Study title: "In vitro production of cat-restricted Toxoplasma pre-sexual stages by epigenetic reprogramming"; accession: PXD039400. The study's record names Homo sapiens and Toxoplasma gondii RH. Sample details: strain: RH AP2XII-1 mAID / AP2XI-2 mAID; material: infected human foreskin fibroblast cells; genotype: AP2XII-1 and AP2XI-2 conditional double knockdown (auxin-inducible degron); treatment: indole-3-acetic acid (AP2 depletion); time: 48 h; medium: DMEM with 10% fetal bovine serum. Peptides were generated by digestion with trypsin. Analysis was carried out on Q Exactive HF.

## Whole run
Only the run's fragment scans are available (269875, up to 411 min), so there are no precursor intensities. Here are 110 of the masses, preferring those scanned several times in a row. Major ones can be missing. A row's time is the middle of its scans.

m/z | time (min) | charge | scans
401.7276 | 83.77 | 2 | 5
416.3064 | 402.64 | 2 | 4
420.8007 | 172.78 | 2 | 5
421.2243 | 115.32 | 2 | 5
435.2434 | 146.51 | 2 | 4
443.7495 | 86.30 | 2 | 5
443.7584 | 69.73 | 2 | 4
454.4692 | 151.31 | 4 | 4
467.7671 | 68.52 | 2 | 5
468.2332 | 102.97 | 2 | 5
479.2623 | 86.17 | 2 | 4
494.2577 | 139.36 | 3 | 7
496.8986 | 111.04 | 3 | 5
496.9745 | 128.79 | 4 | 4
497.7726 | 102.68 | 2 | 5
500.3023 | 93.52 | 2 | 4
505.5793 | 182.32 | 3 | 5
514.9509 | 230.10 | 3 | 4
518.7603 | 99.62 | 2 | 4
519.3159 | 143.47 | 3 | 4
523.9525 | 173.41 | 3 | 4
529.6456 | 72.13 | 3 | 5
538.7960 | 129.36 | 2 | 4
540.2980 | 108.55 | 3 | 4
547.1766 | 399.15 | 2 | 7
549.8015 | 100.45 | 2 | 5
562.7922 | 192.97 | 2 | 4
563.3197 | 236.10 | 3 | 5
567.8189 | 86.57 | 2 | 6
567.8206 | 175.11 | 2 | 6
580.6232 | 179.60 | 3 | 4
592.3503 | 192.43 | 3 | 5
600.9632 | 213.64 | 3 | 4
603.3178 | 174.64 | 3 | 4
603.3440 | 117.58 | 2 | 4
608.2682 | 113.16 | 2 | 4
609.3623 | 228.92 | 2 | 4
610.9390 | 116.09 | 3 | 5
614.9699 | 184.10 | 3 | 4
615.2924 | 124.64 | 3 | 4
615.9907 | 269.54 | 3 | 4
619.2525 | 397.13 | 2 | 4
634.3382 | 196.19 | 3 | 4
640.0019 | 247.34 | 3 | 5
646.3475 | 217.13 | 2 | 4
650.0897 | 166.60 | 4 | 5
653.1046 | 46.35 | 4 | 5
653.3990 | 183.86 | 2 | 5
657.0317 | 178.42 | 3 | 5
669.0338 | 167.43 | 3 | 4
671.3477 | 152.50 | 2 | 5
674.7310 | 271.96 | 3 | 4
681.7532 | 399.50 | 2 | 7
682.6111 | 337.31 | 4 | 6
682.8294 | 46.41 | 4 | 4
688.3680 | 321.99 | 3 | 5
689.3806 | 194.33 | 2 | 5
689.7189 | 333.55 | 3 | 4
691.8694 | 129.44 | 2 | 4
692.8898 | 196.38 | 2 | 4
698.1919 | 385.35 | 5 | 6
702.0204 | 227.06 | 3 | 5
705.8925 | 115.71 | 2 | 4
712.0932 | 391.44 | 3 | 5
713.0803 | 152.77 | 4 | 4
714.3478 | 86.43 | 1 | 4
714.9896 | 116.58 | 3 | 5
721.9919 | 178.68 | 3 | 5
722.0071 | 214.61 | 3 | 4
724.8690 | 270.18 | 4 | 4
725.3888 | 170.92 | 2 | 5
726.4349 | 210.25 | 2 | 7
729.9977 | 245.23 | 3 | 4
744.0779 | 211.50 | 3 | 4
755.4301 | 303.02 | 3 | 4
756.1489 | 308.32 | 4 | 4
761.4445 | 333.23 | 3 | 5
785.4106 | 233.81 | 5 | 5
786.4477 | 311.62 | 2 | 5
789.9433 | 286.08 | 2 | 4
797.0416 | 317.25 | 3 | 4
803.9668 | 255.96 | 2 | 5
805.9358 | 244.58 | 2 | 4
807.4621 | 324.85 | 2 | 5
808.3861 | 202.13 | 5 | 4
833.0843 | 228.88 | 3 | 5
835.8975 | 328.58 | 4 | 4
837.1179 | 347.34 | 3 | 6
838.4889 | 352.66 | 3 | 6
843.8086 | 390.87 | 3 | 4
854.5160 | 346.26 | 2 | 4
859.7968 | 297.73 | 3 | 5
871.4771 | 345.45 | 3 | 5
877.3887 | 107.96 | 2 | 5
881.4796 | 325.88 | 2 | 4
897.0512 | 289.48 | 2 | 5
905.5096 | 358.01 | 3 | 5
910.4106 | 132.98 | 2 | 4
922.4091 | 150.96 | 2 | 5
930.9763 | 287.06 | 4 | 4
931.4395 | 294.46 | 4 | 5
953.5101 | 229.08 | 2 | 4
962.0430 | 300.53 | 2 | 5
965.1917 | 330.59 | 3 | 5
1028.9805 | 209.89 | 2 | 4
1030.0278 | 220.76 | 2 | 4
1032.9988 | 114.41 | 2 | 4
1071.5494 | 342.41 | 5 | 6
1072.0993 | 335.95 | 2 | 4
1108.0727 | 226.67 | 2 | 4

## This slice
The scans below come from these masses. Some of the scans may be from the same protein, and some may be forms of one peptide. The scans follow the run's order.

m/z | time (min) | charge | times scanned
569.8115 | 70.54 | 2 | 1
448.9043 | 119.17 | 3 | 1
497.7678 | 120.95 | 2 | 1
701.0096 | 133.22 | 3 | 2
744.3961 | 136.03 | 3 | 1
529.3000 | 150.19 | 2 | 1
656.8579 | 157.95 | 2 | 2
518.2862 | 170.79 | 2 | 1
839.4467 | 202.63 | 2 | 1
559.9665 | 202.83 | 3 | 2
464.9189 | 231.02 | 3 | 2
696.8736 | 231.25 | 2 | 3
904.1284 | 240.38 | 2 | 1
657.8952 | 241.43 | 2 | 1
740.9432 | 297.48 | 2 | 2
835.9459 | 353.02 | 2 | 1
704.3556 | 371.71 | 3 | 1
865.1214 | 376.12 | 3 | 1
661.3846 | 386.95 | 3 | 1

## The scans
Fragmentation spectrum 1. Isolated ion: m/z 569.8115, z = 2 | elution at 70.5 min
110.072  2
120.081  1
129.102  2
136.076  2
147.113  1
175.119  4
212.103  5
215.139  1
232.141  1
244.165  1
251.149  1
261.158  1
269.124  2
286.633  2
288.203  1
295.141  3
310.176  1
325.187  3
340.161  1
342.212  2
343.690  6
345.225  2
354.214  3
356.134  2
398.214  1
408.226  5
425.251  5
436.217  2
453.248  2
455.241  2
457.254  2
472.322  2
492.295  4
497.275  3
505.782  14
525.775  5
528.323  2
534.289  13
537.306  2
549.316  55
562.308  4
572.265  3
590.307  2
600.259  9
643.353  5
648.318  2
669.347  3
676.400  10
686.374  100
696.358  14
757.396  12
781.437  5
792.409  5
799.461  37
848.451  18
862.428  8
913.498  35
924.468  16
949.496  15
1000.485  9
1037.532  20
Fragment matches: y1 (175.119), y2 (232.141), y3 (345.225), y4 (492.295), y5 (549.316), y6 (686.374), y6++ (343.690), y7 (799.461), y8 (913.498), y8++ (457.254), y9++ (505.782), y10++ (534.289), b4 (340.161), b5 (453.248), b6 (590.307), y6-NH3 (669.347), y9-NH3++ (497.275), y10-NH3++ (525.775), b5-NH3 (436.217), a5 (425.251), a6 (562.308), int PN (212.103), int LH (251.149), int GPN (269.124), int PNL (325.187), int LHGF (455.241), imm. H (110.072), imm. F (120.081)
Candidates, best first: {"AGPNLHGFIGR": "near certain"}
From: Cytochrome c, putative (BN1205_070120, B9PQQ9, Toxoplasma gondii)

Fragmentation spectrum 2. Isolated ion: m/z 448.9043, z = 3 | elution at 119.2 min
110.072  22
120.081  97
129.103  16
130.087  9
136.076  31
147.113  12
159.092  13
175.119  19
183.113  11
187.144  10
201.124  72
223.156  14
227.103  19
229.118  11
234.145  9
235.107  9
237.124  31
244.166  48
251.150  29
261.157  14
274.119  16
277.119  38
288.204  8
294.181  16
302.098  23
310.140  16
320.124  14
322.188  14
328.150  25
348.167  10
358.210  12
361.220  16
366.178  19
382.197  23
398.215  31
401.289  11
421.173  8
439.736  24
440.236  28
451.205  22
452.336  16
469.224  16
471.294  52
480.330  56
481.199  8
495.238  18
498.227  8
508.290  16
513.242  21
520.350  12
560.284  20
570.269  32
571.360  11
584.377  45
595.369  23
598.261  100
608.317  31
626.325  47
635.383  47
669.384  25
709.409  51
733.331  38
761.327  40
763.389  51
Fragment matches: y1 (147.113), y2 (244.166), y3 (358.210), y4 (471.294), y5 (584.377), b2 (251.150), b3 (469.224), b4 (598.261), b5 (761.327), y1-H2O (129.103), y1-NH3 (130.087), b3-H2O (451.205), a2 (223.156), a4 (570.269), a5 (733.331), imm. H (110.072), imm. Y (136.076), imm. W (159.092)
Candidates, best first: {"HLW(diox)EYLLNPK": "very likely"}
From: Cytochrome c, putative (BN1205_070120, B9PQQ9, Toxoplasma gondii)

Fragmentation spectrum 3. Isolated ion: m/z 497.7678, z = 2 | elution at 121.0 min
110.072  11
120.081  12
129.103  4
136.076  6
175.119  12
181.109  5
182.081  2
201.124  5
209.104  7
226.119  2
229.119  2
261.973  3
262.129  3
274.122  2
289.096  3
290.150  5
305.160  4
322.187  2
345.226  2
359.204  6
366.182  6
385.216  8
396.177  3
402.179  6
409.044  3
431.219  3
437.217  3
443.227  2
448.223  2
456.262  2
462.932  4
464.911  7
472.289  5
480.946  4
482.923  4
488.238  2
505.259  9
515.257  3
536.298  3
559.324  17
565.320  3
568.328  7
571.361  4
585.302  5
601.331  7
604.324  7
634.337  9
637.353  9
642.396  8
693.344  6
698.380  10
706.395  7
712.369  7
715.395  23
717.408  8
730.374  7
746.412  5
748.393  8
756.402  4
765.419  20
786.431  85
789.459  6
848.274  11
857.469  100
Fragment matches: y1 (175.119), y2 (322.187), y4 (568.328), y5 (715.395), y6 (786.431), y7 (857.469), b2 (209.104), y2-NH3 (305.160), b3-H2O (262.129), a2 (181.109), int AAF (290.150), int AFF (366.182), int AAFF (437.217), imm. H (110.072), imm. F (120.081)
Candidates, best first: {"HAAFFVFR": "near certain"}
From: Tetratricopeptide repeat-containing protein (TGRH88_051620, A0A7J6JY08, Toxoplasma gondii)

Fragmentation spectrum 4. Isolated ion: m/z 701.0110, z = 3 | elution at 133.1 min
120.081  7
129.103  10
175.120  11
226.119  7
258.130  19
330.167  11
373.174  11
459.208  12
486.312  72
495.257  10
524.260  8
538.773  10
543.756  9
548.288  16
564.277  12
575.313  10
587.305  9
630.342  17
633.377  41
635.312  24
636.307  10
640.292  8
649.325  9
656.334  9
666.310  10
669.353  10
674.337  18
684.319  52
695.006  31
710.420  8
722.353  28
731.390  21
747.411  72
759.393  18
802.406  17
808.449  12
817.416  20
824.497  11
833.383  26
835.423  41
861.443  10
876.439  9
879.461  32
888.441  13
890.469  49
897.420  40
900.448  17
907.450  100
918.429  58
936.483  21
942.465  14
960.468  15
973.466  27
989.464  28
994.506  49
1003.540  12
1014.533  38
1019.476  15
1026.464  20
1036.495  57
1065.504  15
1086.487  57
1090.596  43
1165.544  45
Fragment matches: y1 (175.120), y4 (486.312), y5 (633.377), y6 (747.411), y7 (907.450), y8 (1036.495), y9 (1165.544), b6 (635.312), b7 (722.353), b8 (835.423), b9 (936.483), b10 (1065.504), y8-NH3 (1019.476), b8-H2O (817.416), b10-H2O++ (524.260), precursor-H2O+++ (695.006), int SIE (330.167), int PHSIE (564.277), imm. F (120.081)
Candidates, best first: {"APHSIESLTEEC(cam)NFPLTR": "near certain"}
From: Tetratricopeptide repeat-containing protein (TGRH88_051620, A0A7J6JY08, Toxoplasma gondii)

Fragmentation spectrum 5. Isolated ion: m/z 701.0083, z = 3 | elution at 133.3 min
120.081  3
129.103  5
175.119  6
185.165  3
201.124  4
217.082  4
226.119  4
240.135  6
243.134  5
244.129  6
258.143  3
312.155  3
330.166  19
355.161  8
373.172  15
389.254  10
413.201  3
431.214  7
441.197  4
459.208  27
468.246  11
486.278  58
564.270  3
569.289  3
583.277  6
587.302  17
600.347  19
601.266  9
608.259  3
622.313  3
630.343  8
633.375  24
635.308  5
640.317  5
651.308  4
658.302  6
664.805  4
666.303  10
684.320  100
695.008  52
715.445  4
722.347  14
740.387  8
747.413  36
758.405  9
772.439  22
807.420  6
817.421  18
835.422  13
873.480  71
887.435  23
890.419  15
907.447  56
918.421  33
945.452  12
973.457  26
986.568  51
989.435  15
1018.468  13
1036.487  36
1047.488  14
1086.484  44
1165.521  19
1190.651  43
Same precursor as scan 4 and at about the same time. Shared peaks include scan 4's b7, b8, y1, y5, y6, y7, y8 and y9.
Fragment matches: y1 (175.119), y3 (389.254), y5 (633.375), y6 (747.413), y7 (907.447), y8 (1036.487), y9 (1165.521), y9++ (583.277), b6 (635.308), b7 (722.347), b8 (835.422), y7-NH3 (890.419), y8-H2O (1018.468), b8-H2O (817.421), precursor-H2O+++ (695.008), int SIE-H2O (312.155), int SIE (330.166), int ESLT (431.214), int PHSIES (651.308), imm. F (120.081)
Candidates, best first: {"APHSIESLTEEC(cam)NFPLTR": "near certain"}
From: Tetratricopeptide repeat-containing protein (TGRH88_051620, A0A7J6JY08, Toxoplasma gondii)
Apparently also in the isolation window: LVGFITATPSQIR, 2+, precursor 701.91. Ions: y5 (600.347), y8 (873.480), y9 (986.568), y11 (1190.651)

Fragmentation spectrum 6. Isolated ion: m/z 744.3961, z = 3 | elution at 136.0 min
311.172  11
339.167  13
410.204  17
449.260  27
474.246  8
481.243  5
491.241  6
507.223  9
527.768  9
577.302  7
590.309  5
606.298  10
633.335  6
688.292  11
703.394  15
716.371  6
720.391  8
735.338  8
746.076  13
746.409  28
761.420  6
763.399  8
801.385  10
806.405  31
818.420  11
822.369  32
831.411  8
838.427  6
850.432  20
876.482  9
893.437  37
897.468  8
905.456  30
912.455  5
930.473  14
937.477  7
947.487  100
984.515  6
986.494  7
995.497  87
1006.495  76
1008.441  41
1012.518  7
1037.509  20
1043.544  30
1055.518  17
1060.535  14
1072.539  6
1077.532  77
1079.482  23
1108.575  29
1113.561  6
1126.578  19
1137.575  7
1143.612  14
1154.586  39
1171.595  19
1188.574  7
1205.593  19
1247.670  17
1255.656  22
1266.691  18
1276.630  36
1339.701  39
Fragment matches: y6 (763.399), y7 (850.432), y8 (947.487), y8++ (474.246), b7 (716.371), b11 (1072.539), b19++ (986.494), y9-NH3 (1043.544), b3-H2O (311.172), b11-NH3 (1055.518), b11-H2O++ (527.768), b12-NH3 (1154.586), b12-H2O++ (577.302), b13-H2O (1266.691), int PSGVEW(diox) (688.292)
Candidates, best first: {"QLSSSGRPTASVIPSGVEW(diox)IK": "long shot"}
From: Sulfide:quinone oxidoreductase, mitochondrial (SQOR, Q9Y6N5, Homo sapiens), if the peptide is right

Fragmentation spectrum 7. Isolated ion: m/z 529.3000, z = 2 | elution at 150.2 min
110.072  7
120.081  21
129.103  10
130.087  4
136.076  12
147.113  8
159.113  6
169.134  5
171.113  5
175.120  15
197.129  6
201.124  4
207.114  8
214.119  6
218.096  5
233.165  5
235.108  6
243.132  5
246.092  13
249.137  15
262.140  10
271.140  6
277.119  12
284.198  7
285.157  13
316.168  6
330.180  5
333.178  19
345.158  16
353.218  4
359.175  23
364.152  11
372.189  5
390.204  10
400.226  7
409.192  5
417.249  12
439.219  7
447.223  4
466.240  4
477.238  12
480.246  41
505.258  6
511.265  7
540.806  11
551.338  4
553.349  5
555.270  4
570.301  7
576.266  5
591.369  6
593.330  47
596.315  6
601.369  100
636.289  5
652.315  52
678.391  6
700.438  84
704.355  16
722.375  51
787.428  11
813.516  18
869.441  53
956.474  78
Fragment matches: y1 (175.120), y3 (417.249), y5 (601.369), y6 (700.438), y7 (813.516), b4-H2O (439.219), int IVA (284.198)
Candidates, best first: {"EDIVALIER": "very likely"}
From: PCI domain-containing protein (BN1205_048890, A0A0F7UZQ9, Toxoplasma gondii)
Apparently also in the isolation window: VSFELFADK, 2+, precursor 528.28. Ions: y1 (147.113), y2 (262.140), y3 (333.178), y4 (480.246), y5 (593.330), y6 (722.375), y7 (869.441), y8 (956.474)

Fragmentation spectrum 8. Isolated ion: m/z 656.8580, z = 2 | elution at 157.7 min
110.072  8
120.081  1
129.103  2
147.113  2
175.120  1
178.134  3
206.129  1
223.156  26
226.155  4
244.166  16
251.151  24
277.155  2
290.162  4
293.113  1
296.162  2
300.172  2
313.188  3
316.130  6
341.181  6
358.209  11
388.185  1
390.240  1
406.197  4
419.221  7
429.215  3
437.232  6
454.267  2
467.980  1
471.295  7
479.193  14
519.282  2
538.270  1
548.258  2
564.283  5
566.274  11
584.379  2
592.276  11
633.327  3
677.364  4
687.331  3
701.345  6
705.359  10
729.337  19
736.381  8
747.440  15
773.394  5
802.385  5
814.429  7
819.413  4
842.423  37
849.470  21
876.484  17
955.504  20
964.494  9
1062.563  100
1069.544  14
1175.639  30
Compared with scan 2, the neutral mass is about 31.99 Da lighter. Shared peaks include that scan's b2, y1, y2, y3, y4 and y5. Moved by the same mass: scan 2's b3 to 437.232, b4 to 566.274, b5 to 729.337.
Fragment matches: y1 (147.113), y2 (244.166), y3 (358.209), y4 (471.295), y5 (584.379), y6 (747.440), y7 (876.484), y8 (1062.563), y9 (1175.639), b2 (251.151), b3 (437.232), b4 (566.274), b5 (729.337), b6 (842.423), b7 (955.504), b8 (1069.544), y1-H2O (129.103), y2-H2O (226.155), y3-NH3 (341.181), y4-NH3 (454.267), b3-H2O (419.221), b4-H2O (548.258), a2 (223.156), a5 (701.345), a6 (814.429), int YL (277.155), int EY (293.113), int LW (300.172), int WE (316.130), int EYL-H2O (388.185), int YLL (390.240), int EYL (406.197), int LWE (429.215), int WEY (479.193), int EYLL (519.282), int LWEY (592.276), imm. H (110.072)
Candidates, best first: {"HLWEYLLNPK": "near certain"}
From: Cytochrome c, putative (BN1205_070120, B9PQQ9, Toxoplasma gondii)

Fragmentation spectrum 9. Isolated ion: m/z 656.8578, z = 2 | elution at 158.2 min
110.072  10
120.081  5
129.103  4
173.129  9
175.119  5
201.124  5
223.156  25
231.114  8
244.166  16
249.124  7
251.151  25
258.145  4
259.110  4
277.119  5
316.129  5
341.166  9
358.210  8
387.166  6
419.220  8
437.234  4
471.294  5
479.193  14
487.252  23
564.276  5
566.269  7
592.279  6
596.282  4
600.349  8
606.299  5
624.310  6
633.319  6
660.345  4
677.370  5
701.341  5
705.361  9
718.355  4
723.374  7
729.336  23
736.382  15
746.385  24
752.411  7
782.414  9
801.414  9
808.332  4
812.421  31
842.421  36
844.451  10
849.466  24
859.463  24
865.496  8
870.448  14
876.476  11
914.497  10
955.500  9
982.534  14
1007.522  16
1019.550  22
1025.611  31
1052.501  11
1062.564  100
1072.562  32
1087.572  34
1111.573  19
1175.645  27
Same precursor as scan 8. Recurring here: scan 8's b5, b6, b7, y2, y3, y4, y8 and y9.
Fragment matches: y2 (244.166), y3 (358.210), y4 (471.294), y8 (1062.564), y9 (1175.645), b2 (251.151), b3 (437.234), b4 (566.269), b5 (729.336), b6 (842.421), b7 (955.500), y1-H2O (129.103), y7-NH3 (859.463), b3-H2O (419.220), a2 (223.156), a5 (701.341), int WE (316.129), int WEY (479.193), int LWEY (592.279), imm. H (110.072)
Candidates, best first: {"HLWEYLLNPK": "near certain"}
From: Cytochrome c, putative (BN1205_070120, B9PQQ9, Toxoplasma gondii)

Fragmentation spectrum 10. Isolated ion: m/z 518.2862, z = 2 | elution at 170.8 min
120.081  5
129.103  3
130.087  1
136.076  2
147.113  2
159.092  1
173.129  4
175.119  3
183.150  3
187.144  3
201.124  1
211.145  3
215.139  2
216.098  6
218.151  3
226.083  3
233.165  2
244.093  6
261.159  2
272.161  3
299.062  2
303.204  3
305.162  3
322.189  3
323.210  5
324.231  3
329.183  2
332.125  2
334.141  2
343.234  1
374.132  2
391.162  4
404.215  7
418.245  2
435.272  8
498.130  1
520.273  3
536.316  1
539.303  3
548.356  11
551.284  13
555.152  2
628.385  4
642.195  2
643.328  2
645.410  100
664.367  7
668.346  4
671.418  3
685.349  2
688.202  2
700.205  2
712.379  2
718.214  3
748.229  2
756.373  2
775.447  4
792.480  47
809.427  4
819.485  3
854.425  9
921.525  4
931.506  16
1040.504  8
Fragment matches: y1 (175.119), y2 (322.189), y3 (435.272), y4 (548.356), y5 (645.410), y5++ (323.210), y6 (792.480), y7 (921.525), b2 (244.093), b3 (391.162), y2-NH3 (305.162), y3-NH3 (418.245), y5-NH3 (628.385), y6-NH3 (775.447), b2-H2O (226.083), b3-NH3 (374.132), a2 (216.098), int PI-CO (183.150), int PI (211.145), int IF-CO (233.165), int IF (261.159), int PII (324.231), imm. F (120.081)
Candidates, best first: {"NEFPIIFR": "near certain"}
From: Tetratricopeptide repeat-containing protein (TGRH88_051620, A0A7J6JY08, Toxoplasma gondii)

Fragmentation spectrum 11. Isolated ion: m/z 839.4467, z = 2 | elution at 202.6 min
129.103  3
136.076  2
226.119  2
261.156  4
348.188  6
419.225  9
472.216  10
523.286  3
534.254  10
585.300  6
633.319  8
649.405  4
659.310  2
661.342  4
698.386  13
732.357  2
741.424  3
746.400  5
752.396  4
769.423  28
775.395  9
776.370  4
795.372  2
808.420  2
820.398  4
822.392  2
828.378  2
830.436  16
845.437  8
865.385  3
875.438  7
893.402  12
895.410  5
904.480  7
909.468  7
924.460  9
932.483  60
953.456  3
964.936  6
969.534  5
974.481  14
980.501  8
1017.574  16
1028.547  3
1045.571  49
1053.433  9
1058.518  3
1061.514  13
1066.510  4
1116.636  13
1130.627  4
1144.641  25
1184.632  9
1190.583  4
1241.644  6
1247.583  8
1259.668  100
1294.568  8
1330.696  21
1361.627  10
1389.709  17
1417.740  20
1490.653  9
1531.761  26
Fragment matches: y2 (261.156), y3 (348.188), y4 (419.225), y5 (534.254), y6 (633.319), y7 (746.400), y8 (909.468), y9 (980.501), y12++ (661.342), b4 (472.216), b5 (585.300), b6 (698.386), b7 (769.423), b8 (932.483), b9 (1045.571), b9++ (523.286), b10 (1144.641), b11 (1259.668), b12 (1330.696), b13 (1417.740), b14 (1531.761), y1-H2O (129.103), b7-NH3 (752.396), b9-NH3 (1028.547), b11-H2O (1241.644), a7 (741.424), a9 (1017.574), a10 (1116.636), precursor-H2O++ (830.436), imm. Y (136.076)
Candidates, best first: {"ERADLIAYLVDASNK": "likely", "READLIAYLVDASNK": "long shot"}
From: Cytochrome c, putative (BN1205_070120, B9PQQ9, Toxoplasma gondii), if the peptide is right

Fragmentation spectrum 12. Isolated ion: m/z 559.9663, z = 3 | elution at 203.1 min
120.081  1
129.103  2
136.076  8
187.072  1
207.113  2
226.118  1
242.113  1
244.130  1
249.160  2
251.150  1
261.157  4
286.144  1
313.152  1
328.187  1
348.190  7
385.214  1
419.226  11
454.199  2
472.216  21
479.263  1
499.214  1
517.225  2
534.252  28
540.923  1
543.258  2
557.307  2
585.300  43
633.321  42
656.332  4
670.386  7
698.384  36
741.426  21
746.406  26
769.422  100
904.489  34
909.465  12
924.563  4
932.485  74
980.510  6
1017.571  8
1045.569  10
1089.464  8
Fragment matches: y2 (261.157), y3 (348.190), y4 (419.226), y5 (534.252), y6 (633.321), y7 (746.406), y8 (909.465), y9 (980.510), b4 (472.216), b5 (585.300), b6 (698.384), b7 (769.422), b7++ (385.214), b8 (932.485), b9 (1045.569), y1-H2O (129.103), y2-NH3 (244.130), y5-NH3 (517.225), a5 (557.307), a6 (670.386), a7 (741.426), a8 (904.489), a9 (1017.571), int AD (187.072), int LVD (328.187), imm. Y (136.076)
Candidates, best first: {"ERADLIAYLVDASNK": "near certain"}
From: Cytochrome c, putative (BN1205_070120, B9PQQ9, Toxoplasma gondii)

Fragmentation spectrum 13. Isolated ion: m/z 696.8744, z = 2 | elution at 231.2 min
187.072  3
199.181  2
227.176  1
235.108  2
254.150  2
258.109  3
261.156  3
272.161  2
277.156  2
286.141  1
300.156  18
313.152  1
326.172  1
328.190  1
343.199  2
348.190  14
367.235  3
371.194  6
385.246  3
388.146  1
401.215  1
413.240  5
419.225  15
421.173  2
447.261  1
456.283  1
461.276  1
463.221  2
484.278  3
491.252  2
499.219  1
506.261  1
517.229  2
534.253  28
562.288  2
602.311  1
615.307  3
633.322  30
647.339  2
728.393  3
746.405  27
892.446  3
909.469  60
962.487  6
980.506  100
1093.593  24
Compared with scan 12, the neutral mass is about 285.14 Da lighter. Shared peaks include scan 12's y2, y3, y4, y5, y6, y7, y8 and y9. Shifted by that mass: that scan's b4 to 187.072 (b2 here), b5 to 300.156 (b3 here), b6 to 413.240 (b4 here), b7 to 484.278 (b5 here), b8 to 647.339 (b6 here).
Fragment matches: y2 (261.156), y3 (348.190), y4 (419.225), y5 (534.253), y6 (633.322), y7 (746.405), y8 (909.469), y9 (980.506), y10 (1093.593), b2 (187.072), b3 (300.156), b4 (413.240), b5 (484.278), b6 (647.339), y4-H2O (401.215), y5-NH3 (517.229), y6-H2O (615.307), y7-H2O (728.393), y8-NH3 (892.446), y9-H2O (962.487), a3 (272.161), a4 (385.246), a5 (456.283), int LI-CO (199.181), int LI (227.176), int AY (235.108), int YL (277.156), int VDA (286.141), int LVD (328.190), int DASN (388.146), int AYLV (447.261), int LIAY (461.276), int YLVD (491.252)
Candidates, best first: {"ADLIAYLVDASNK": "near certain"}
From: Cytochrome c, putative (BN1205_070120, B9PQQ9, Toxoplasma gondii)

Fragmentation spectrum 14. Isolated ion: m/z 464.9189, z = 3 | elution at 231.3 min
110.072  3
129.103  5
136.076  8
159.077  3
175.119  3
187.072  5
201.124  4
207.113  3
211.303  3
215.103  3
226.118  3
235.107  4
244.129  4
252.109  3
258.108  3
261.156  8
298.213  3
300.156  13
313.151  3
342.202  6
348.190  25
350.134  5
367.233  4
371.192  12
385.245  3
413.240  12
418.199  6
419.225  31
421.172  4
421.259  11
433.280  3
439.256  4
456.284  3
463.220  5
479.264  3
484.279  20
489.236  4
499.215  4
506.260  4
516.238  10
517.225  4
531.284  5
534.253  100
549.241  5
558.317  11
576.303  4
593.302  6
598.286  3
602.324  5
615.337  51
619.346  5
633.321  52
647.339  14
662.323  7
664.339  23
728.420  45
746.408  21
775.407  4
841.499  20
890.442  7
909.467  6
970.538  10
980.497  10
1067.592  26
Same neutral mass as scan 13, in a different charge state and at about the same time. The peaks in common include scan 13's y2, y3, y4, y5, y6, y7, y8 and y9.
Fragment matches: y2 (261.156), y3 (348.190), y4 (419.225), y5 (534.253), y6 (633.321), y7 (746.408), y8 (909.467), y9 (980.497), b2 (187.072), b3 (300.156), b4 (413.240), b5 (484.279), b6 (647.339), y1-H2O (129.103), y2-NH3 (244.129), y5-H2O (516.238), y5-NH3 (517.225), a2 (159.077), a4 (385.245), a5 (456.284), a6 (619.346), int AY-CO (207.113), int VD (215.103), int AY (235.107), int LIA (298.213), int DLI (342.202), imm. Y (136.076)
Candidates, best first: {"ADLIAYLVDASNK": "near certain"}
From: Cytochrome c, putative (BN1205_070120, B9PQQ9, Toxoplasma gondii)

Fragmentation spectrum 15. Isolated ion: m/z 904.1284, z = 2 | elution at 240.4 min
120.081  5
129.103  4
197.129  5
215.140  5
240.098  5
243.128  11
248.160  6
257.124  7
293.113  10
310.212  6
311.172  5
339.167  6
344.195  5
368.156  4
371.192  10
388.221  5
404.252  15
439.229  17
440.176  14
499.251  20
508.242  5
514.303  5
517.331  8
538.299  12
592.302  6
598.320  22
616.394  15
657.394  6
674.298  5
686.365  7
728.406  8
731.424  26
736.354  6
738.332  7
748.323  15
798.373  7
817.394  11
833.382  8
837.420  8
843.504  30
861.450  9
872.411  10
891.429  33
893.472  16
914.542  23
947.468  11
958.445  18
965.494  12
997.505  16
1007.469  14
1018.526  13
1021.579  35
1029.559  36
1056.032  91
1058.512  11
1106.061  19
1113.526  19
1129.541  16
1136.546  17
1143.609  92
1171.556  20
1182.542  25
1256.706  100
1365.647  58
Fragment matches: none made
Candidates, best first: no confident match

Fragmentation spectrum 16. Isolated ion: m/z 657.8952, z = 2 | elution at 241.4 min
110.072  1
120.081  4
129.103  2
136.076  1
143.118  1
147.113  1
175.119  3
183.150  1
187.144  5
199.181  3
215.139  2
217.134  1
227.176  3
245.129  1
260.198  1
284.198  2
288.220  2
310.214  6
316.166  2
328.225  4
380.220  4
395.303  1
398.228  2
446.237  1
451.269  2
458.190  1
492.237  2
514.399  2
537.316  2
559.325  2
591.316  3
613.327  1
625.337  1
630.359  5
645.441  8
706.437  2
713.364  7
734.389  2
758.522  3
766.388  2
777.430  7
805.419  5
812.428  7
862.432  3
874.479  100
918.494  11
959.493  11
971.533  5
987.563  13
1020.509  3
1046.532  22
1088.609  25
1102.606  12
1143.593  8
Fragment matches: y1 (175.119), y4 (446.237), y5 (559.325), y6 (630.359), y7 (777.430), y8 (874.479), y9 (987.563), y10 (1088.609), b2 (227.176), b3 (328.225), y6-NH3 (613.327), b3-H2O (310.214), a2 (199.181), int LT-CO (187.144), int LT (215.139), int PF-CO (217.134), int PF (245.129), int PFA (316.166), imm. F (120.081)
Candidates, best first: {"LLTLPFAIAAER": "near certain"}
From: 60 kDa inner membrane protein (BN1205_096530, A0A125YFG3, Toxoplasma gondii)

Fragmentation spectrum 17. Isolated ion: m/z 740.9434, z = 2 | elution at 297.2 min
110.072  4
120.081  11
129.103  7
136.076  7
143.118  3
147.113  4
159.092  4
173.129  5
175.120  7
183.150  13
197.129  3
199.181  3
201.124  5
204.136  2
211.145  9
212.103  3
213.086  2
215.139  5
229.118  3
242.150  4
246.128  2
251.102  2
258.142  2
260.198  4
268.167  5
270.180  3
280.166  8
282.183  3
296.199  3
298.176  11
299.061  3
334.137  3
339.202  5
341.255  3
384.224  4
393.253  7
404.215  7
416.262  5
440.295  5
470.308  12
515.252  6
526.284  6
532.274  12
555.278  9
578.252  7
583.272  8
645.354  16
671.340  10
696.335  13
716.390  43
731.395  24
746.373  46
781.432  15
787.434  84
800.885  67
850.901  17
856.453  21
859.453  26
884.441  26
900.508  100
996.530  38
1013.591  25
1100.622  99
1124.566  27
Fragment matches: y1 (147.113), y4 (404.215), y5 (532.274), y6 (645.354), y7 (716.390), y8 (787.434), y9 (900.508), y10 (1013.591), y11 (1100.622), b3 (268.167), y1-H2O (129.103), y5-NH3 (515.252), a2 (143.118), int LS-CO (173.129), int LP-CO (183.150), int LS (201.124), int LP (211.145), int LQ (242.150), int PLS-H2O (280.166), int PLS (298.176), int AALQ (384.224)
Candidates, best first: {"GLPLSILAALQAADK": "near certain"}
From: Tetratricopeptide repeat-containing protein (TGRH88_051620, A0A7J6JY08, Toxoplasma gondii)

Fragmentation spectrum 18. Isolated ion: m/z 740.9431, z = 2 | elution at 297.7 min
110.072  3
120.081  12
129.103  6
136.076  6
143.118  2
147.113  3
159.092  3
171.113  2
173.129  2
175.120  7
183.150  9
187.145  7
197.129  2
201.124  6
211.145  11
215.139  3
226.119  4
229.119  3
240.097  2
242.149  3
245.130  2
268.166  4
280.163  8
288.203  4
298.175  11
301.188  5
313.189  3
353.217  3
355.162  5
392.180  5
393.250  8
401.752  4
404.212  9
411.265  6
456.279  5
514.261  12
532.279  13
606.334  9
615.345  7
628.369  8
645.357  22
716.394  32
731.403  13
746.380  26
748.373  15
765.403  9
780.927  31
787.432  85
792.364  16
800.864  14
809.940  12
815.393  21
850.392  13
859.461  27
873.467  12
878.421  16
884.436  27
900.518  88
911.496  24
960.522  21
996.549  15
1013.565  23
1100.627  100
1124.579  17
The same precursor as scan 17. Shared peaks include scan 17's y1, y4, y5, y6, y7, y8, y9 and y11.
Fragment matches: y1 (147.113), y4 (404.212), y5 (532.279), y6 (645.357), y7 (716.394), y8 (787.432), y9 (900.518), y11 (1100.627), b2 (171.113), b3 (268.166), y1-H2O (129.103), y5-H2O (514.261), a2 (143.118), int LS-CO (173.129), int LP-CO (183.150), int LS (201.124), int LP (211.145), int LQ (242.149), int PLS (298.175), int ALQ (313.189)
Candidates, best first: {"GLPLSILAALQAADK": "near certain"}
From: Tetratricopeptide repeat-containing protein (TGRH88_051620, A0A7J6JY08, Toxoplasma gondii)

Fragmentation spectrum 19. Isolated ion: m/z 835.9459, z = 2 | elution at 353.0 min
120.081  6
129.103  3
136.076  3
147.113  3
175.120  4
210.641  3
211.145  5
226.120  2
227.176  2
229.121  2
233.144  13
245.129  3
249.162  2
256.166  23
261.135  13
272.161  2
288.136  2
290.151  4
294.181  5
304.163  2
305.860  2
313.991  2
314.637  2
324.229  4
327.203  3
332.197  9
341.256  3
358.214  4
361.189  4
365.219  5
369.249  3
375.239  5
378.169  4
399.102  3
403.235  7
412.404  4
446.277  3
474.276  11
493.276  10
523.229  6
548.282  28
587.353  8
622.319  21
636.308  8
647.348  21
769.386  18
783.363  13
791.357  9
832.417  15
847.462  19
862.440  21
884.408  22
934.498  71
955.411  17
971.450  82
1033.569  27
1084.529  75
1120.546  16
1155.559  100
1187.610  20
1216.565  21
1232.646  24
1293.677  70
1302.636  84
Fragment matches: y1 (147.113), y2 (294.181), y3 (365.219), y4 (493.276), y5 (622.319), y6 (769.386), y7 (884.408), y8 (971.450), y9 (1084.529), y10 (1155.559), y11 (1302.636), b3 (256.166), b4 (369.249), b6 (587.353), y1-H2O (129.103), a4 (341.256), int IL (227.176), int ALS (272.161), int LFA (332.197), imm. F (120.081)
Candidates, best first: {"AAILFALSDFEQAFK": "near certain"}
From: PCI domain-containing protein (BN1205_048890, A0A0F7UZQ9, Toxoplasma gondii)

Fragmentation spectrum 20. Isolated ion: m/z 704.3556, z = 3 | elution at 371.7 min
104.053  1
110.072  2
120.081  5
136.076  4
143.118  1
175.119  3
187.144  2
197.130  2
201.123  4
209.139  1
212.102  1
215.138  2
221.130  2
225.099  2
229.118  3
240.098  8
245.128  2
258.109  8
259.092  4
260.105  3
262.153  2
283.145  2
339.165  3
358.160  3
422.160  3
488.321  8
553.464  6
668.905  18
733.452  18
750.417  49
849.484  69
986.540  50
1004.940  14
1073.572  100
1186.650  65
Fragment matches: y1 (175.119), y2 (262.153), y4 (488.321), y6 (750.417), y7 (849.484), y8 (986.540), y9 (1073.572), y10 (1186.650), b2 (258.109), y2-NH3 (245.128), b2-H2O (240.098), b3-H2O (339.165), int LS (201.123), int SH (225.099), int VE (229.118), int EE (259.092), int VEE (358.160), imm. H (110.072), imm. F (120.081), imm. Y (136.076)
Candidates, best first: {"EQVEEYFLSHVFDLLSR": "near certain"}
From: Uncharacterized protein (TGRH88_044470, A0A7J6K283, Toxoplasma gondii)

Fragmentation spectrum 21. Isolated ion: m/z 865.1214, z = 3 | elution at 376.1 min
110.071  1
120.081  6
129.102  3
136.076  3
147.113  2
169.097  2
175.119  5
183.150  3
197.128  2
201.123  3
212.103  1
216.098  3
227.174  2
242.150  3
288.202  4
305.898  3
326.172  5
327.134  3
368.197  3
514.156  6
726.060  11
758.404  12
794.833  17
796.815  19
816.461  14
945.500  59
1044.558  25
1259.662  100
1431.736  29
Fragment matches: y1 (175.119), y2 (288.202), y7 (816.461), y8 (945.500), y9 (1044.558), y11 (1259.662), int LS (201.123), int SQ (216.098), int LI (227.174), int QL (242.150), imm. Y (136.076)
Candidates, best first: {"YSSQLSQVQSLITNVESQLAEIR": "very likely"}
From: Keratin, type I cuticular Ha1 (KRT31, Q15323, Homo sapiens) (or a close relative), a common contaminant

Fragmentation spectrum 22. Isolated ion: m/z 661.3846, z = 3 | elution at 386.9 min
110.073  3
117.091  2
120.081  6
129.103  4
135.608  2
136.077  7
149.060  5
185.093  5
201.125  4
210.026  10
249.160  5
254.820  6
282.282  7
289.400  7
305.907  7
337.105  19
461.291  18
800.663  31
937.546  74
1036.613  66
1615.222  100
Fragment matches: y8 (937.546), y9 (1036.613), b2 (185.093), y1-H2O (129.103), imm. Y (136.077)
Candidates, best first: {"SPVTLTAYIVTSLLGYRK": "toss-up"}
From: CD109 antigen (CD109, Q6YHK3, Homo sapiens), if the peptide is right

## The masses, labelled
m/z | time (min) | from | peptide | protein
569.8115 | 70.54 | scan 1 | AGPNLHGFIGR | Cytochrome c, putative (B9PQQ9)
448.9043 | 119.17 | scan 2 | HLW(diox)EYLLNPK | Cytochrome c, putative (B9PQQ9)
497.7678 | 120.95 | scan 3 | HAAFFVFR | Tetratricopeptide repeat-containing protein (A0A7J6JY08)
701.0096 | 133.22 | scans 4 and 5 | APHSIESLTEEC(cam)NFPLTR | Tetratricopeptide repeat-containing protein (A0A7J6JY08)
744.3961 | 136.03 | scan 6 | QLSSSGRPTASVIPSGVEW(diox)IK (only a guess) | SQOR, if the peptide is right
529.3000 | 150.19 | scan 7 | EDIVALIER | PCI domain-containing protein (A0A0F7UZQ9)
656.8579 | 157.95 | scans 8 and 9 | HLWEYLLNPK | Cytochrome c, putative (B9PQQ9)
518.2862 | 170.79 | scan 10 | NEFPIIFR | Tetratricopeptide repeat-containing protein (A0A7J6JY08)
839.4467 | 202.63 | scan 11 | ERADLIAYLVDASNK (uncertain) | Cytochrome c, putative (B9PQQ9), if the peptide is right
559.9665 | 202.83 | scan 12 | ERADLIAYLVDASNK | Cytochrome c, putative (B9PQQ9)
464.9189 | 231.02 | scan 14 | ADLIAYLVDASNK | Cytochrome c, putative (B9PQQ9)
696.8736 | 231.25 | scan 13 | ADLIAYLVDASNK | Cytochrome c, putative (B9PQQ9)
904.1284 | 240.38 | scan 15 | not assigned | -
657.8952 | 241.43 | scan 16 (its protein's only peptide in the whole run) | LLTLPFAIAAER | 60 kDa inner membrane protein (A0A125YFG3) (rests on one peptide)
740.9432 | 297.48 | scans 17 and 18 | GLPLSILAALQAADK | Tetratricopeptide repeat-containing protein (A0A7J6JY08)
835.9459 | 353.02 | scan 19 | AAILFALSDFEQAFK | PCI domain-containing protein (A0A0F7UZQ9)
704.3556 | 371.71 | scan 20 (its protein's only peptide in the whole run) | EQVEEYFLSHVFDLLSR | Uncharacterized protein (A0A7J6K283) (rests on one peptide)
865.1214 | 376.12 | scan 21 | YSSQLSQVQSLITNVESQLAEIR | KRT31 of Homo sapiens (or a close relative), a contaminant
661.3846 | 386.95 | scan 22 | SPVTLTAYIVTSLLGYRK (uncertain) | CD109, if the peptide is right

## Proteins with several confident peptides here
- Scans 1, 2, 8, 9, 12, 13 and 14: 4 peptides of Cytochrome c, putative (BN1205_070120, B9PQQ9, Toxoplasma gondii). These scans cover residues 40-50, 74-83 and 101-115 of its 115 residues. Scan 11 may belong here too.
- Scans 3, 4, 5, 10, 17 and 18: 4 peptides of Tetratricopeptide repeat-containing protein (TGRH88_051620, A0A7J6JY08, Toxoplasma gondii). These scans cover residues 224-256, 478-485 and 531-538 of its 542 residues.
- Scans 7 and 19: 2 peptides of PCI domain-containing protein (BN1205_048890, A0A0F7UZQ9, Toxoplasma gondii). These scans cover residues 523-537 and 598-606 of its 717 residues.